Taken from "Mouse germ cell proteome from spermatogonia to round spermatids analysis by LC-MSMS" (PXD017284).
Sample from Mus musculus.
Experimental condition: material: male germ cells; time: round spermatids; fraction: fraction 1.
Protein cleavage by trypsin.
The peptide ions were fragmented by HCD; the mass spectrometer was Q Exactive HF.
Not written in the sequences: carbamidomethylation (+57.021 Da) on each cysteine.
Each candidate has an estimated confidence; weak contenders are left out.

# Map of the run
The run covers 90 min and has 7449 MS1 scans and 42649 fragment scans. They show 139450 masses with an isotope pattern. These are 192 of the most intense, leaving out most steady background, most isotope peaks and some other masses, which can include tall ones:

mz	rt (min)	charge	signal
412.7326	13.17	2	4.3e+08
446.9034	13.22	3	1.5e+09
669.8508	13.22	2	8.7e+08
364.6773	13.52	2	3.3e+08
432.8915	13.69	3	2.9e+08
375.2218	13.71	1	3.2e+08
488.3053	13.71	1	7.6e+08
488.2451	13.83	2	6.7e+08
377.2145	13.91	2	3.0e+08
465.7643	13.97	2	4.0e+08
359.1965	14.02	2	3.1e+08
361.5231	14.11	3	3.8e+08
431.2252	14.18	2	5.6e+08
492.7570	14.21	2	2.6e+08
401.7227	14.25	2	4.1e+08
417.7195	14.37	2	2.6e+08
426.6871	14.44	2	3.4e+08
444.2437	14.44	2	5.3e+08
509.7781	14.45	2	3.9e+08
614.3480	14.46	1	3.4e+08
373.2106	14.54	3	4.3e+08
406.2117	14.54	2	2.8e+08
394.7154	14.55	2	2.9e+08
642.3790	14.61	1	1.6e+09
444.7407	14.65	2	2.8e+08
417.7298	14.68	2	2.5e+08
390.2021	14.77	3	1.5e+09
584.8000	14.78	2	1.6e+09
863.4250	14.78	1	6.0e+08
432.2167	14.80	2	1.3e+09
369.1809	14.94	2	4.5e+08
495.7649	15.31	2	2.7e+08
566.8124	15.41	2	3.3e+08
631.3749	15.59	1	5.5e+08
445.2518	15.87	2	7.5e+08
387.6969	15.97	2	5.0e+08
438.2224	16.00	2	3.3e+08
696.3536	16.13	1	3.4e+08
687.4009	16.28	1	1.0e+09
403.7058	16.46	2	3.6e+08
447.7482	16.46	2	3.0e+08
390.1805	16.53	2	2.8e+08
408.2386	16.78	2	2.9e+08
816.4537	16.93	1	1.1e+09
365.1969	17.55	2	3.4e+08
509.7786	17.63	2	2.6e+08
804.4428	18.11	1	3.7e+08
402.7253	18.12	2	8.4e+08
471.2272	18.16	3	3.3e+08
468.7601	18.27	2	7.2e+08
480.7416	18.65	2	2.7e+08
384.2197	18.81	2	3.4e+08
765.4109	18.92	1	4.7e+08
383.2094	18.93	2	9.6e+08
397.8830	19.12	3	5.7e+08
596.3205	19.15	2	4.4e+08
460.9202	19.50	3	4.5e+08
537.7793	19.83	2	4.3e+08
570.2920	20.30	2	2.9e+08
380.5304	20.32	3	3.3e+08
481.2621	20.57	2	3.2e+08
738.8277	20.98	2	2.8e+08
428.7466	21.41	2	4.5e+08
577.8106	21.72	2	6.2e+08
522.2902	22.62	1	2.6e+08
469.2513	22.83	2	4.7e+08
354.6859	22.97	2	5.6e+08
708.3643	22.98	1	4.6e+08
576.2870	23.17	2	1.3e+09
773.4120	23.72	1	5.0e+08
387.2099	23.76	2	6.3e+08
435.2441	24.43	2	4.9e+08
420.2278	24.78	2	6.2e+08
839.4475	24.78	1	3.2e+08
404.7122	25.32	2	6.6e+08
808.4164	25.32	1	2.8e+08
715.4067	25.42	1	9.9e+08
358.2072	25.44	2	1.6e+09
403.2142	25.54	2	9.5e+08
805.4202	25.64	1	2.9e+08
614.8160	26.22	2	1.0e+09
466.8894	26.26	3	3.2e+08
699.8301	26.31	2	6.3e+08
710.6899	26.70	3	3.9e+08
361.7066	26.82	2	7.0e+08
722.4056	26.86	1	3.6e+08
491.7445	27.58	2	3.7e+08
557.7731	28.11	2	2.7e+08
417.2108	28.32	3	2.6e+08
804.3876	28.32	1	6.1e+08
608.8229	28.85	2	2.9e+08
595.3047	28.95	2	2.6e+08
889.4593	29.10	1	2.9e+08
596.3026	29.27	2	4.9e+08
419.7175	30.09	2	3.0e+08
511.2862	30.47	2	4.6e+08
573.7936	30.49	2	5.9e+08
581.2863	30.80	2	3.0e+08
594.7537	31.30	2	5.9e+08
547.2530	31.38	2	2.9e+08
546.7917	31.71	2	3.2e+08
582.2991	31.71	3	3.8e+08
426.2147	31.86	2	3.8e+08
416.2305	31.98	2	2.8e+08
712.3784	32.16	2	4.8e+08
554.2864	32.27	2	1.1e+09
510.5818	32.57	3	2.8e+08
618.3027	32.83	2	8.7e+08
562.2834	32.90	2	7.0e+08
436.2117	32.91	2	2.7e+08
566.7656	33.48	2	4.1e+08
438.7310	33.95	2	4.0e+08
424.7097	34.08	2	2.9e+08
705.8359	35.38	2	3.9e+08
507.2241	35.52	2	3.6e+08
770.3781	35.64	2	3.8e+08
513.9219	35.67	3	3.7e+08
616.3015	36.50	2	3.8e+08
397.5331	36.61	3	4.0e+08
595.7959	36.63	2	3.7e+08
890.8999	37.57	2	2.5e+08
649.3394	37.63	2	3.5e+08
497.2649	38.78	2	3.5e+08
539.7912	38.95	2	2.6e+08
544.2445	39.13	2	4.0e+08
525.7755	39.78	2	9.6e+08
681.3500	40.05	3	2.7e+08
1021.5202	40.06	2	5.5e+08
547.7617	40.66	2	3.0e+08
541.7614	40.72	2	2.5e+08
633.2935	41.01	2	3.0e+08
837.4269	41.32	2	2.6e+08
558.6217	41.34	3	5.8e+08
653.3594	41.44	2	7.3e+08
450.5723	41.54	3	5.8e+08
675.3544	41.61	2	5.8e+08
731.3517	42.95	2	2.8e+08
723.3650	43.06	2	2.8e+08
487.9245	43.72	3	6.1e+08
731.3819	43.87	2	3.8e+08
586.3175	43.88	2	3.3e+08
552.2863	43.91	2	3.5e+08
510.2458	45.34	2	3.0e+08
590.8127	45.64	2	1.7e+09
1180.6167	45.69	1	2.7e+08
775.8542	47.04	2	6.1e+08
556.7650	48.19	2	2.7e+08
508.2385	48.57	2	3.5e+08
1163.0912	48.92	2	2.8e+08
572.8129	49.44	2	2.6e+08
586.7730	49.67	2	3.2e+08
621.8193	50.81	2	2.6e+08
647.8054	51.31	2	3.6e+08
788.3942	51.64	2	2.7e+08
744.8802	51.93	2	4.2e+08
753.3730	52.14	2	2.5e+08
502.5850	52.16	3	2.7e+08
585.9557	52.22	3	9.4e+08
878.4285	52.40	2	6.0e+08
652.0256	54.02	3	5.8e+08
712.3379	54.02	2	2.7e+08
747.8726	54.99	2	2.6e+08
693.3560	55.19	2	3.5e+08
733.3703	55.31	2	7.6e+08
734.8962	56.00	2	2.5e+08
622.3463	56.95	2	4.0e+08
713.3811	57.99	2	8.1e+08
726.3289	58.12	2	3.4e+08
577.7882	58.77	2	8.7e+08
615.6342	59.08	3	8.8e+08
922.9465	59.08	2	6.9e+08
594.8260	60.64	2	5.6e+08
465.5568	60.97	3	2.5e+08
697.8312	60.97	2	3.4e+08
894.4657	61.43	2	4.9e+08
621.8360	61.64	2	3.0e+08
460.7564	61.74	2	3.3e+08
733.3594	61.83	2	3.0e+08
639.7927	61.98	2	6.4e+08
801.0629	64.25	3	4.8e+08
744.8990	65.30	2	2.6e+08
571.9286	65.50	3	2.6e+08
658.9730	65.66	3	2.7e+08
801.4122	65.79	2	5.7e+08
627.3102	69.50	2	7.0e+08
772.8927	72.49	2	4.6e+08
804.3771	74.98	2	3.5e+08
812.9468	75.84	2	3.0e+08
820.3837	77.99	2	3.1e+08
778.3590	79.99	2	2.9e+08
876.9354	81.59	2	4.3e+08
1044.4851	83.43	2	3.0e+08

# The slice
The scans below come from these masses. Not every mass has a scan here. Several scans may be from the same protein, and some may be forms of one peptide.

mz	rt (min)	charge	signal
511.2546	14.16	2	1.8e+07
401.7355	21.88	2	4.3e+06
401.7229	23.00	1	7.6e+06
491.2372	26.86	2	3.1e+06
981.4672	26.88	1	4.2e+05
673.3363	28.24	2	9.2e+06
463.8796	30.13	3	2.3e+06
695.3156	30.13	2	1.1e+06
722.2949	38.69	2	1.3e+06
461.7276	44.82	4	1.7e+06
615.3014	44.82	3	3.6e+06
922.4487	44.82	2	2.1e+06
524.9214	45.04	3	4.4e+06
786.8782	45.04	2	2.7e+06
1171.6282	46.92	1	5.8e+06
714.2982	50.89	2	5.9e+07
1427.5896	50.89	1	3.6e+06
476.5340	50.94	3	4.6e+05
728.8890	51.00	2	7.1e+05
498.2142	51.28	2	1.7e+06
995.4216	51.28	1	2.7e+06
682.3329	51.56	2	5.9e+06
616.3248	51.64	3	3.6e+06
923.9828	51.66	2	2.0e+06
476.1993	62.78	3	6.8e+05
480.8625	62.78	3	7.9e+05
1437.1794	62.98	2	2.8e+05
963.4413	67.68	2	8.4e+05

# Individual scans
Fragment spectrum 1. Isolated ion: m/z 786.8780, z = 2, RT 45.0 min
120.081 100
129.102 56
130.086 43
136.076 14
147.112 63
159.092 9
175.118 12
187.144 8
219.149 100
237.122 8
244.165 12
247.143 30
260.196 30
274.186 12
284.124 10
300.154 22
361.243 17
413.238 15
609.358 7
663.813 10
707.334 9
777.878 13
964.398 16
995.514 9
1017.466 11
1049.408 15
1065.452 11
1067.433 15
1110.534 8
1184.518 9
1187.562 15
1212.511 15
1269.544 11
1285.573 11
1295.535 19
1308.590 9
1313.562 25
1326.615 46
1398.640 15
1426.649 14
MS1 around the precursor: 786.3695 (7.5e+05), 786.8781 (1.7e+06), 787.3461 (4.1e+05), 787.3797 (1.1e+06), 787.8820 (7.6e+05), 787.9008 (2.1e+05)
Proposed sequence: FVSEDDRN[Deamidated]TFTLK
Match confidence: almost certain, 98%
Alternative assignments: none found
Ions assigned:
147.112 → y1 +K
260.196 → y2 +L
361.243 → y3 +T
609.358 → y5 +TF
995.514 → y8 +DRN[Deamidated]
1110.534 → y9 +D
1326.615 → y11 +SE
663.813 → y11(2+)
247.143 → b2 +FV
964.398 → b8
1065.452 → b9 +T
1212.511 → b10 +F
1313.562 → b11 +T
1426.649 → b12 +L
129.102 → y1-H2O
130.086 → y1-NH3
219.149 → a2
1184.518 → a10
1285.573 → a11
777.878 → p-H2O(2+)
120.081 → immonium F

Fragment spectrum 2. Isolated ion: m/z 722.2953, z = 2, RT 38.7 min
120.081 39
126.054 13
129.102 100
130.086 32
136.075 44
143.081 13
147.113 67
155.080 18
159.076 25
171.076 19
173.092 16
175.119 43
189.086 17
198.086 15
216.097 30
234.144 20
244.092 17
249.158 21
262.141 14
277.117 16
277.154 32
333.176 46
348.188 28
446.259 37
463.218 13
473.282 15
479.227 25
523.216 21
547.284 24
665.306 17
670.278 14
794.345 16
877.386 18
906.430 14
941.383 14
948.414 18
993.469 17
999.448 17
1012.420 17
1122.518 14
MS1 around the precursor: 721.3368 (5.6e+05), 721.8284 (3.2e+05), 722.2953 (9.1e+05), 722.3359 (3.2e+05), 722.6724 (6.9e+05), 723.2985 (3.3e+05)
Proposed sequence: STNEAM[Oxidation]EWMNSK
Match confidence: almost certain, 99%
Alternative assignments: none found
Ions assigned:
147.113 → y1 +K
234.144 → y2 +S
348.188 → y3 +N
479.227 → y4 +M
665.306 → y5 +W
794.345 → y6 +E
941.383 → y7 +M[Oxidation]
1012.420 → y8 +A
189.086 → b2 +ST
129.102 → y1-H2O
130.086 → y1-NH3
877.386 → y7-CH4SO
171.076 → b2-H2O

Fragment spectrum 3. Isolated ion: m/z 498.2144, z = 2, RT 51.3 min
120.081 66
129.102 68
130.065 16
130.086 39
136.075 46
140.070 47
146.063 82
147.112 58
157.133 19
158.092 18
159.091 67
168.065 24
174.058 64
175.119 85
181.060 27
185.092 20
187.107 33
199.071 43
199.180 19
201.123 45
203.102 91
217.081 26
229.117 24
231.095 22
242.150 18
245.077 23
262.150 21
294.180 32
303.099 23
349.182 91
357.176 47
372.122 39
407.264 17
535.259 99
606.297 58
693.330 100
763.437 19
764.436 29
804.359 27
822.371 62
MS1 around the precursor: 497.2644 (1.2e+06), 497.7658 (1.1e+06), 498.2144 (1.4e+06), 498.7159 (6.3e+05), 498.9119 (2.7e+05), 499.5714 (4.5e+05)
Proposed sequence: [Acetyl]-MESAWSSR
Match confidence: almost certain, 99%
Alternative assignments: none found
Ions assigned:
175.119 → y1 +R
262.150 → y2 +S
349.182 → y3 +S
535.259 → y4 +W
606.297 → y5 +A
693.330 → y6 +S
822.371 → y7 +E
174.058 → b1 +[Acetyl]-M
303.099 → b2 +E
158.092 → y1-NH3
804.359 → y7-H2O
372.122 → b3-H2O
146.063 → a1
199.071 → internal ES-H2O
217.081 → internal ES
159.091 → immonium W

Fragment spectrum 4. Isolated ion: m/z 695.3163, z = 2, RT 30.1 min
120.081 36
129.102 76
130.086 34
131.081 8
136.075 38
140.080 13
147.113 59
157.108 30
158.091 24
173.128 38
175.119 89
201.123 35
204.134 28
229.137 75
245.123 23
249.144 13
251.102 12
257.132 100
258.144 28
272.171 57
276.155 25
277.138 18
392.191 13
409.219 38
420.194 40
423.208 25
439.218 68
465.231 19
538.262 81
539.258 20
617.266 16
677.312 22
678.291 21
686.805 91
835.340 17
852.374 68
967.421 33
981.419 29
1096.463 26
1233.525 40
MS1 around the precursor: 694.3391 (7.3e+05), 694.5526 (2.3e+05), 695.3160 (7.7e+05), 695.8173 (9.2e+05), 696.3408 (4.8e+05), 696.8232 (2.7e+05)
Proposed sequence: RHEWQDEFSR
Match confidence: almost certain, 99%
Alternative assignments: none found
Ions assigned:
175.119 → y1 +R
409.219 → y3 +FS
538.262 → y4 +E
967.421 → y7 +WQD
1096.463 → y8 +E
1233.525 → y9 +H
617.266 → y9(2+)
423.208 → b3 +RHE
852.374 → b6 +WQD
981.419 → b7 +E
157.108 → y1-H2O
158.091 → y1-NH3
245.123 → y2-NH3
392.191 → y3-NH3
276.155 → b2-H2O
277.138 → b2-NH3
835.340 → b6-NH3
686.805 → p-NH3(2+)
120.081 → immonium F

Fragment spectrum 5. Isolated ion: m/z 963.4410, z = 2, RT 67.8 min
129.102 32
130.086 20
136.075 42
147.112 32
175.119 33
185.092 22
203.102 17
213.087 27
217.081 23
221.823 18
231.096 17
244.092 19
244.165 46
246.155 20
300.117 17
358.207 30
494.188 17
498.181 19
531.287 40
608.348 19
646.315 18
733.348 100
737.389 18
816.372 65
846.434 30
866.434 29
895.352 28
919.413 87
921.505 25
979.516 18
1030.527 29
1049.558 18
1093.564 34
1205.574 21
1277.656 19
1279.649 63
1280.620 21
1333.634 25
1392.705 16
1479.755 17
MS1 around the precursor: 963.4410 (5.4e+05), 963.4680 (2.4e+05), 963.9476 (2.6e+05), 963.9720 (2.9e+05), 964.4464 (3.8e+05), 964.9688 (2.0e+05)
Proposed sequence: YSNEVQDMILSN[Deamidated]AVADR
Match confidence: almost certain, 98%
Alternative assignments: none found
Ions assigned:
175.119 → y1 +R
531.287 → y5
646.315 → y6 +N[Deamidated]
733.348 → y7 +S
846.434 → y8 +L
1205.574 → y11 +DMI
1333.634 → y12 +Q
494.188 → b4
136.075 → immonium Y

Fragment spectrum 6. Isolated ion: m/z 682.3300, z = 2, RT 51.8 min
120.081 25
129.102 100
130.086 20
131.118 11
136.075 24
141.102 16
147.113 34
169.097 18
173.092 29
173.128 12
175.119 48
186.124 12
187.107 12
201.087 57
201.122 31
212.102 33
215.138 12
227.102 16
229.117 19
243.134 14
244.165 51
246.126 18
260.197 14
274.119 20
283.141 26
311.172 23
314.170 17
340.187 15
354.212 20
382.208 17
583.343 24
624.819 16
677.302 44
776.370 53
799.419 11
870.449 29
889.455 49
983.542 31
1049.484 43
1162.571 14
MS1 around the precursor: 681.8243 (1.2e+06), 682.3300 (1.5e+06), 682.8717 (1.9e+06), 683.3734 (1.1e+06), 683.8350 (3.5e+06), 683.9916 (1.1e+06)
Proposed sequence: AELCLVNCVER via the M+1 peak
Match confidence: almost certain, 99%
Alternative assignments: none found
Ions assigned:
175.119 → y1 +R
677.302 → y5
776.370 → y6 +V
889.455 → y7 +L
1049.484 → y8 +C
1162.571 → y9 +L
201.087 → b2 +AE
314.170 → b3 +L
173.092 → a2

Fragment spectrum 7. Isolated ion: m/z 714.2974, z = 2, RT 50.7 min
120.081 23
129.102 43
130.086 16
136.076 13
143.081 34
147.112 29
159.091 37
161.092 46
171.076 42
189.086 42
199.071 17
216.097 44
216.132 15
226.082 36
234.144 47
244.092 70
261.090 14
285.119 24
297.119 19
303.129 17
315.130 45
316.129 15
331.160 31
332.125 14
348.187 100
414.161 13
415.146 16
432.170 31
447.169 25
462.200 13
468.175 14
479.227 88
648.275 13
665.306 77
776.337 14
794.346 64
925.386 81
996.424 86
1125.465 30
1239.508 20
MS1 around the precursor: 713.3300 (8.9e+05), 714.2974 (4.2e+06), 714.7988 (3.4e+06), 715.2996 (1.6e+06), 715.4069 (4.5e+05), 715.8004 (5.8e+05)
Against scan 2, the neutral mass is about 16.00 Da lighter. Recurring here: that scan's b2, y1, y2, y3, y4, y5 and y6. Moved by the same mass: that scan's y7 to 925.386, y8 to 996.424.
Proposed sequence: STNEAMEWMNSK
Match confidence: almost certain, 99%
Alternative assignments: none found
Ions assigned:
147.112 → y1 +K
234.144 → y2 +S
348.187 → y3 +N
479.227 → y4 +M
665.306 → y5 +W
794.346 → y6 +E
925.386 → y7 +M
996.424 → y8 +A
1125.465 → y9 +E
1239.508 → y10 +N
189.086 → b2 +ST
303.129 → b3 +N
432.170 → b4 +E
129.102 → y1-H2O
130.086 → y1-NH3
216.132 → y2-H2O
331.160 → y3-NH3
462.200 → y4-NH3
648.275 → y5-NH3
776.337 → y6-H2O
171.076 → b2-H2O
285.119 → b3-H2O
414.161 → b4-H2O
415.146 → b4-NH3
161.092 → a2
216.097 → internal TN
226.082 → internal NE-H2O
244.092 → internal NE
261.090 → internal ME
297.119 → internal NEA-H2O
315.130 → internal NEA
316.129 → internal EW
332.125 → internal EAM
447.169 → internal MEW
159.091 → immonium W

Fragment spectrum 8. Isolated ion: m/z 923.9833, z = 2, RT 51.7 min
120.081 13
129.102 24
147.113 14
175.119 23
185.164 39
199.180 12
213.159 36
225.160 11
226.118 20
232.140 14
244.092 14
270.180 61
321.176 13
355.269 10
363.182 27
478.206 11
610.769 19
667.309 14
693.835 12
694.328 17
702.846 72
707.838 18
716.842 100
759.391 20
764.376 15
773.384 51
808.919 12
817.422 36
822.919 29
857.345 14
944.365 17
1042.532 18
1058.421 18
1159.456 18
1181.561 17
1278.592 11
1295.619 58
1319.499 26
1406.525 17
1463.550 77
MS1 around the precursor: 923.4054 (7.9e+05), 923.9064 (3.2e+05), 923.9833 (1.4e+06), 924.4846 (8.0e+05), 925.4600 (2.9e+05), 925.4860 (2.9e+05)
Proposed sequence: LVLGTHTSDEQNHLVIA
Match confidence: highly likely, 85%
Alternative assignments: none found
Ions assigned:
213.159 → b2 +LV
1295.619 → b12
716.842 → b13(2+) +H
773.384 → b14(2+) +L
822.919 → b15(2+) +V
1278.592 → b12-NH3
707.838 → b13-H2O(2+)
764.376 → b14-H2O(2+)
185.164 → a2
270.180 → internal VLG

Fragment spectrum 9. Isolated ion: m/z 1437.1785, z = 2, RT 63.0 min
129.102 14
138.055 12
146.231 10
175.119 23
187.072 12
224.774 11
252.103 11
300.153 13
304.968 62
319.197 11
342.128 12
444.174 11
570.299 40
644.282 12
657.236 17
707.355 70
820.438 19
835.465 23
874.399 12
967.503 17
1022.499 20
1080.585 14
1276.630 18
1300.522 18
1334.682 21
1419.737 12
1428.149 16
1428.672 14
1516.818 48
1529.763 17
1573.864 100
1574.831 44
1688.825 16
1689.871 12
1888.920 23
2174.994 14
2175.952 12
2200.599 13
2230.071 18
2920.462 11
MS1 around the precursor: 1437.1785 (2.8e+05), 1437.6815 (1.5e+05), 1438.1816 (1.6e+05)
Proposed sequence: IGEEQSPEDAEDGPPELLFIHGGHTAK
Match confidence: highly likely, 90%
Alternative assignments: none found
Ions assigned:
319.197 → y3 +TAK
570.299 → y6 +GGH
707.355 → y7 +H
820.438 → y8 +I
967.503 → y9 +F
1080.585 → y10 +L
1516.818 → y14
1573.864 → y15 +G
1888.920 → y18 +AED
2230.071 → y21 +PED
300.153 → b3 +IGE
644.282 → b6 +EQS
1300.522 → b12
129.102 → y1-H2O
1428.149 → p-H2O(2+)
1428.672 → p-NH3(2+)
187.072 → internal GE
342.128 → internal PED
657.236 → internal PEDAED

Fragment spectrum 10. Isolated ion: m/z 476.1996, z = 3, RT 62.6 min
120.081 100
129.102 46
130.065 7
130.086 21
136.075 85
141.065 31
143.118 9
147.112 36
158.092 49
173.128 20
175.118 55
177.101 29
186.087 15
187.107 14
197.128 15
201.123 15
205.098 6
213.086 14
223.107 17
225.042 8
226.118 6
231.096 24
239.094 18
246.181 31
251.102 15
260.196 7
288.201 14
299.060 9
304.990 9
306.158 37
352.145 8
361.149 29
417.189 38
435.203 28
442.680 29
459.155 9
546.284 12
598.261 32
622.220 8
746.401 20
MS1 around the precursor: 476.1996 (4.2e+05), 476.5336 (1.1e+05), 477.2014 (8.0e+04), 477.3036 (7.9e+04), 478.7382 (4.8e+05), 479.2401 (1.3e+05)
Proposed sequence: NAVEEYVYEMR plus an aluminium ion in place of three protons (+23.958 Da), site not determined
Match confidence: highly likely, 90%
Alternative assignments: none found
Ions assigned:
175.118 → y1 +R
306.158 → y2 +M
459.155 → y3 +E[Cation:Al]
622.220 → y4 +Y
361.149 → y5(2+) +V
442.680 → y6(2+) +Y
186.087 → b2 +NA
352.145 → y5-H2O(2+)
158.092 → a2
136.075 → immonium Y

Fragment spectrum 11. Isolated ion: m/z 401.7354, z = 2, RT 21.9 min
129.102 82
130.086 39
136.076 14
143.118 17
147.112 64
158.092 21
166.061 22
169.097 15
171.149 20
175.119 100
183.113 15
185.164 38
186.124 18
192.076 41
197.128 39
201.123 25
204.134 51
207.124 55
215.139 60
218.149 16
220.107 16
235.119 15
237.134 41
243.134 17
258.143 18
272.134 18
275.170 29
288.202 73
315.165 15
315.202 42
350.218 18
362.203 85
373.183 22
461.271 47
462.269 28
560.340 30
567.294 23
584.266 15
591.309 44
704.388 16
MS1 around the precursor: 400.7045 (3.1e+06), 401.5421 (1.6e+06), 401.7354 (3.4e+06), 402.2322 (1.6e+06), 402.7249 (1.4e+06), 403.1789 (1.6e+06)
Proposed sequence: ELVVSAGK
Match confidence: almost certain, 99%
Alternative assignments: none found
Ions assigned:
147.112 → y1 +K
204.134 → y2 +G
275.170 → y3 +A
362.203 → y4 +S
461.271 → y5 +V
560.340 → y6 +V
243.134 → b2 +EL
129.102 → y1-H2O
130.086 → y1-NH3
186.124 → y2-H2O
258.143 → y3-NH3
215.139 → a2
315.165 → internal VSAG

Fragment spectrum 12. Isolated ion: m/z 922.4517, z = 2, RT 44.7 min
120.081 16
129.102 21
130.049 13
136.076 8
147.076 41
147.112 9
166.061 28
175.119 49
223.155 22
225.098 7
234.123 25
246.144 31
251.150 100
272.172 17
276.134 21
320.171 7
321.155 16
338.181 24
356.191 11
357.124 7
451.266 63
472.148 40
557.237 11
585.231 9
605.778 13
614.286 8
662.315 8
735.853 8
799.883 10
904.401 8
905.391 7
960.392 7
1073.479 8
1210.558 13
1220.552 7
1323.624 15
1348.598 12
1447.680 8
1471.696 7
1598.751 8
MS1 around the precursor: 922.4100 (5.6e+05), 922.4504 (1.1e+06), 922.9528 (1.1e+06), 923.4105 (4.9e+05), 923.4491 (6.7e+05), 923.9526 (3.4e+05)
Proposed sequence: LHSFESHKDEIFQVQ
Match confidence: almost certain, 99%
Alternative assignments: none found
Ions assigned:
147.076 → y1 +Q
246.144 → y2 +V
251.150 → b2 +LH
338.181 → b3 +S
614.286 → b5 +FE
1210.558 → b10
605.778 → b10(2+)
1323.624 → b11 +I
662.315 → b11(2+)
735.853 → b12(2+) +F
1598.751 → b13 +Q
799.883 → b13(2+)
130.049 → y1-NH3
356.191 → y3-H2O
320.171 → b3-H2O
223.155 → a2
225.098 → internal HS
276.134 → internal FQ
120.081 → immonium F

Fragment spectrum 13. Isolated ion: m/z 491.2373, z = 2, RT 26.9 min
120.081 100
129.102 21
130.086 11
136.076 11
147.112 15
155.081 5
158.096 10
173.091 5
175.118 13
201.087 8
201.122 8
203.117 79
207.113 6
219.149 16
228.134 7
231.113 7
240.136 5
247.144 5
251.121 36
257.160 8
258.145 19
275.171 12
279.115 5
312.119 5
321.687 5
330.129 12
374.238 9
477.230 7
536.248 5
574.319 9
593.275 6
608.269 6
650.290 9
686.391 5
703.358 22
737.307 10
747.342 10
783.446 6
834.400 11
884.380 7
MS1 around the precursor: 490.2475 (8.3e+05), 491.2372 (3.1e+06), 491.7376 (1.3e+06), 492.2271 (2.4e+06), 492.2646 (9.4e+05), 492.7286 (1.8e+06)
Proposed sequence: FMEAEVQK
Match confidence: almost certain, 99%
Alternative assignments: none found
Ions assigned:
147.112 → y1 +K
275.171 → y2 +Q
374.238 → y3 +V
574.319 → y5 +AE
703.358 → y6 +E
834.400 → y7 +M
279.115 → b2 +FM
129.102 → y1-H2O
130.086 → y1-NH3
257.160 → y2-H2O
258.145 → y2-NH3
251.121 → a2
173.091 → internal EA-CO
201.087 → internal EA
228.134 → internal VQ
312.119 → internal EAE-H2O
330.129 → internal EAE
120.081 → immonium F
Apparently also in the isolation window: VFEMSQDK (2+), giving b2 247.144, y4 477.230, y5 608.269, y6 737.307, y7 884.380

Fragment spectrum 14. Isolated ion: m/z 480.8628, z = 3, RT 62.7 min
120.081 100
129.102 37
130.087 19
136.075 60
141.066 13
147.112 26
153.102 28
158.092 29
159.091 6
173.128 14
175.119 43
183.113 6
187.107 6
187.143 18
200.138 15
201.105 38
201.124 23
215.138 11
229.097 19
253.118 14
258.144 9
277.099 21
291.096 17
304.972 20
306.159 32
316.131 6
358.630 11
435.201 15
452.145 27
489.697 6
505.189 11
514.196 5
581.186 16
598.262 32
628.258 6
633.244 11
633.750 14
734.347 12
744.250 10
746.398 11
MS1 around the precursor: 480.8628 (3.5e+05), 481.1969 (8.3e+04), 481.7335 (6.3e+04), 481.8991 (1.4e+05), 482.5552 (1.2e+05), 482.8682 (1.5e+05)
Proposed sequence: NAVEEYVYEMR, carrying a calcium ion in place of two protons (+37.947 Da) at an undetermined site
Match confidence: highly likely, 90%
Alternative assignments: none found
Ions assigned:
175.119 → y1 +R
306.159 → y2 +M
435.201 → y3 +E
598.262 → y4 +Y
514.196 → y7(2+) +E[Cation:Ca]YV
581.186 → b5
744.250 → b6 +Y
505.189 → y7-H2O(2+)
158.092 → a2
136.075 → immonium Y

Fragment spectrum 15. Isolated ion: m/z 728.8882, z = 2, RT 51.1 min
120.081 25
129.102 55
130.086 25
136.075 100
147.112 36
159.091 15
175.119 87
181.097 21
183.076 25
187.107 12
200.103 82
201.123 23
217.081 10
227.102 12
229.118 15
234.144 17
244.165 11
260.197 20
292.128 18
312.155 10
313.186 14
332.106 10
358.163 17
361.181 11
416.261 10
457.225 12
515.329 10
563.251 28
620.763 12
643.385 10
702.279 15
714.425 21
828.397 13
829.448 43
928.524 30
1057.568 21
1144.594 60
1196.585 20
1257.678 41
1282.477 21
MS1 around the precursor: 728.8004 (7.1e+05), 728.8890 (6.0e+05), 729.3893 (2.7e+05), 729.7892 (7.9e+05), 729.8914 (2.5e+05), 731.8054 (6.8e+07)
Proposed sequence: AQLSEVDAQVALGR
Match confidence: almost certain, 99%
Alternative assignments: none found
Ions assigned:
175.119 → y1 +R
416.261 → y4 +ALG
515.329 → y5 +V
643.385 → y6 +Q
714.425 → y7 +A
829.448 → y8 +D
928.524 → y9 +V
1057.568 → y10 +E
1144.594 → y11 +S
1257.678 → y12 +L
200.103 → b2 +AQ
313.186 → b3 +L
183.076 → b2-NH3
201.123 → internal LS
217.081 → internal SE
229.118 → internal EV

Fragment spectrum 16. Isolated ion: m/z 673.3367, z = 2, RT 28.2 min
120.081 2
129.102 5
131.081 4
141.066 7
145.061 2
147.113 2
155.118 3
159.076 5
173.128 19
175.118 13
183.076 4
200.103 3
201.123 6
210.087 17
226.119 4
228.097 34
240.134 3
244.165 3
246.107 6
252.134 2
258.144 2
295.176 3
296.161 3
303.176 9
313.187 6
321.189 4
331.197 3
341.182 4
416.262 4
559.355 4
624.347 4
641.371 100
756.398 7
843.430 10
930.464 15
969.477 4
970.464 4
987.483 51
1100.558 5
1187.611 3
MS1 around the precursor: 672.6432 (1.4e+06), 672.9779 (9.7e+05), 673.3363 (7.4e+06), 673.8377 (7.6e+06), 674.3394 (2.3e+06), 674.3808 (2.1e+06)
Proposed sequence: GTSLGSSDPQLQR
Match confidence: almost certain, 99%
Alternative assignments: none found
Ions assigned:
175.118 → y1 +R
303.176 → y2 +Q
416.262 → y3 +L
641.371 → y5 +PQ
756.398 → y6 +D
843.430 → y7 +S
930.464 → y8 +S
987.483 → y9 +G
1100.558 → y10 +L
159.076 → b2 +GT
246.107 → b3 +S
624.347 → y5-NH3
969.477 → y9-H2O
970.464 → y9-NH3
141.066 → b2-H2O
228.097 → b3-H2O
341.182 → b4-H2O
131.081 → a2
145.061 → internal GS
173.128 → internal SL-CO
201.123 → internal SL
226.119 → internal PQ
240.134 → internal SLG-H2O
258.144 → internal SLG

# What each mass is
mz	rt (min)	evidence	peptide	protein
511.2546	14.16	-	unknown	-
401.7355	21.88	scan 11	ELVVSAGK	Kiaa0319l
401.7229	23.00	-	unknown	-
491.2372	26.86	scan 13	FMEAEVQK	Timm8a2
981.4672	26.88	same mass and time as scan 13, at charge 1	FMEAEVQK	Timm8a2
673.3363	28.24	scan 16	GTSLGSSDPQLQR	Timm8a2
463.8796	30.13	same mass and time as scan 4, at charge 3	RHEWQDEFSR	Fbxo4
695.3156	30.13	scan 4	RHEWQDEFSR	Fbxo4
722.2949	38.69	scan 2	STNEAM[Oxidation]EWMNSK	Hspa4
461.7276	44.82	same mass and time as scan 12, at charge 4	LHSFESHKDEIFQVQ	Rbbp4
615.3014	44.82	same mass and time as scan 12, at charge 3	LHSFESHKDEIFQVQ	Rbbp4
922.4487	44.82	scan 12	LHSFESHKDEIFQVQ	Rbbp4
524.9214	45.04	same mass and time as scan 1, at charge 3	FVSEDDRN[Deamidated]TFTLK	Hspa4
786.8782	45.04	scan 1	FVSEDDRN[Deamidated]TFTLK	Hspa4
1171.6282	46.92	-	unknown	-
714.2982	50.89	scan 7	STNEAMEWMNSK	Hspa4
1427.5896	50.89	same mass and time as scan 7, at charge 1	STNEAMEWMNSK	Hspa4
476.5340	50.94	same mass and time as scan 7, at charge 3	STNEAMEWMNSK	Hspa4
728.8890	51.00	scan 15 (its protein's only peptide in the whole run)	AQLSEVDAQVALGR	Cfap184 (rests on one peptide)
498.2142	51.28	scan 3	[Acetyl]-MESAWSSR	Timm8a2
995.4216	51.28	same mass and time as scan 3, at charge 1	[Acetyl]-MESAWSSR	Timm8a2
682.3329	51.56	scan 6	AELCLVNCVER via the M+1 peak	Timm8a2
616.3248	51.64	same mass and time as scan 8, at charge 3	LVLGTHTSDEQNHLVIA	Rbbp4
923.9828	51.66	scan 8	LVLGTHTSDEQNHLVIA	Rbbp4
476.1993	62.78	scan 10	NAVEEYVYEMR, carrying an aluminium ion in place of three protons (+23.958 Da) at an undetermined site	Hspa4
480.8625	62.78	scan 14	NAVEEYVYEMR + a calcium ion in place of two protons (+37.947 Da) (site open)	Hspa4
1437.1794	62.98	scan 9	IGEEQSPEDAEDGPPELLFIHGGHTAK	Rbbp4
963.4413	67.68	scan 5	YSNEVQDMILSN[Deamidated]AVADR	Gcn1

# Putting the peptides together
- Scans 1, 2, 7, 10 and 14: 3 peptides of Heat shock 70 kDa protein 4 (Hspa4, Q61316). These scans cover residues 620-630, 640-652 and 738-749 of its 841 residues.
- Scans 3, 6, 13 and 16: 4 peptides of Putative mitochondrial import inner membrane translocase subunit Tim8 A-B (Timm8a2, Q4FZG7). These scans cover residues 1-29 and 59-69 of its 97 residues.
- Scans 8, 9 and 12: 3 peptides of Histone-binding protein RBBP4 (Rbbp4, Q60972). These scans cover residues 66-82, 310-324 and 350-376 of its 425 residues.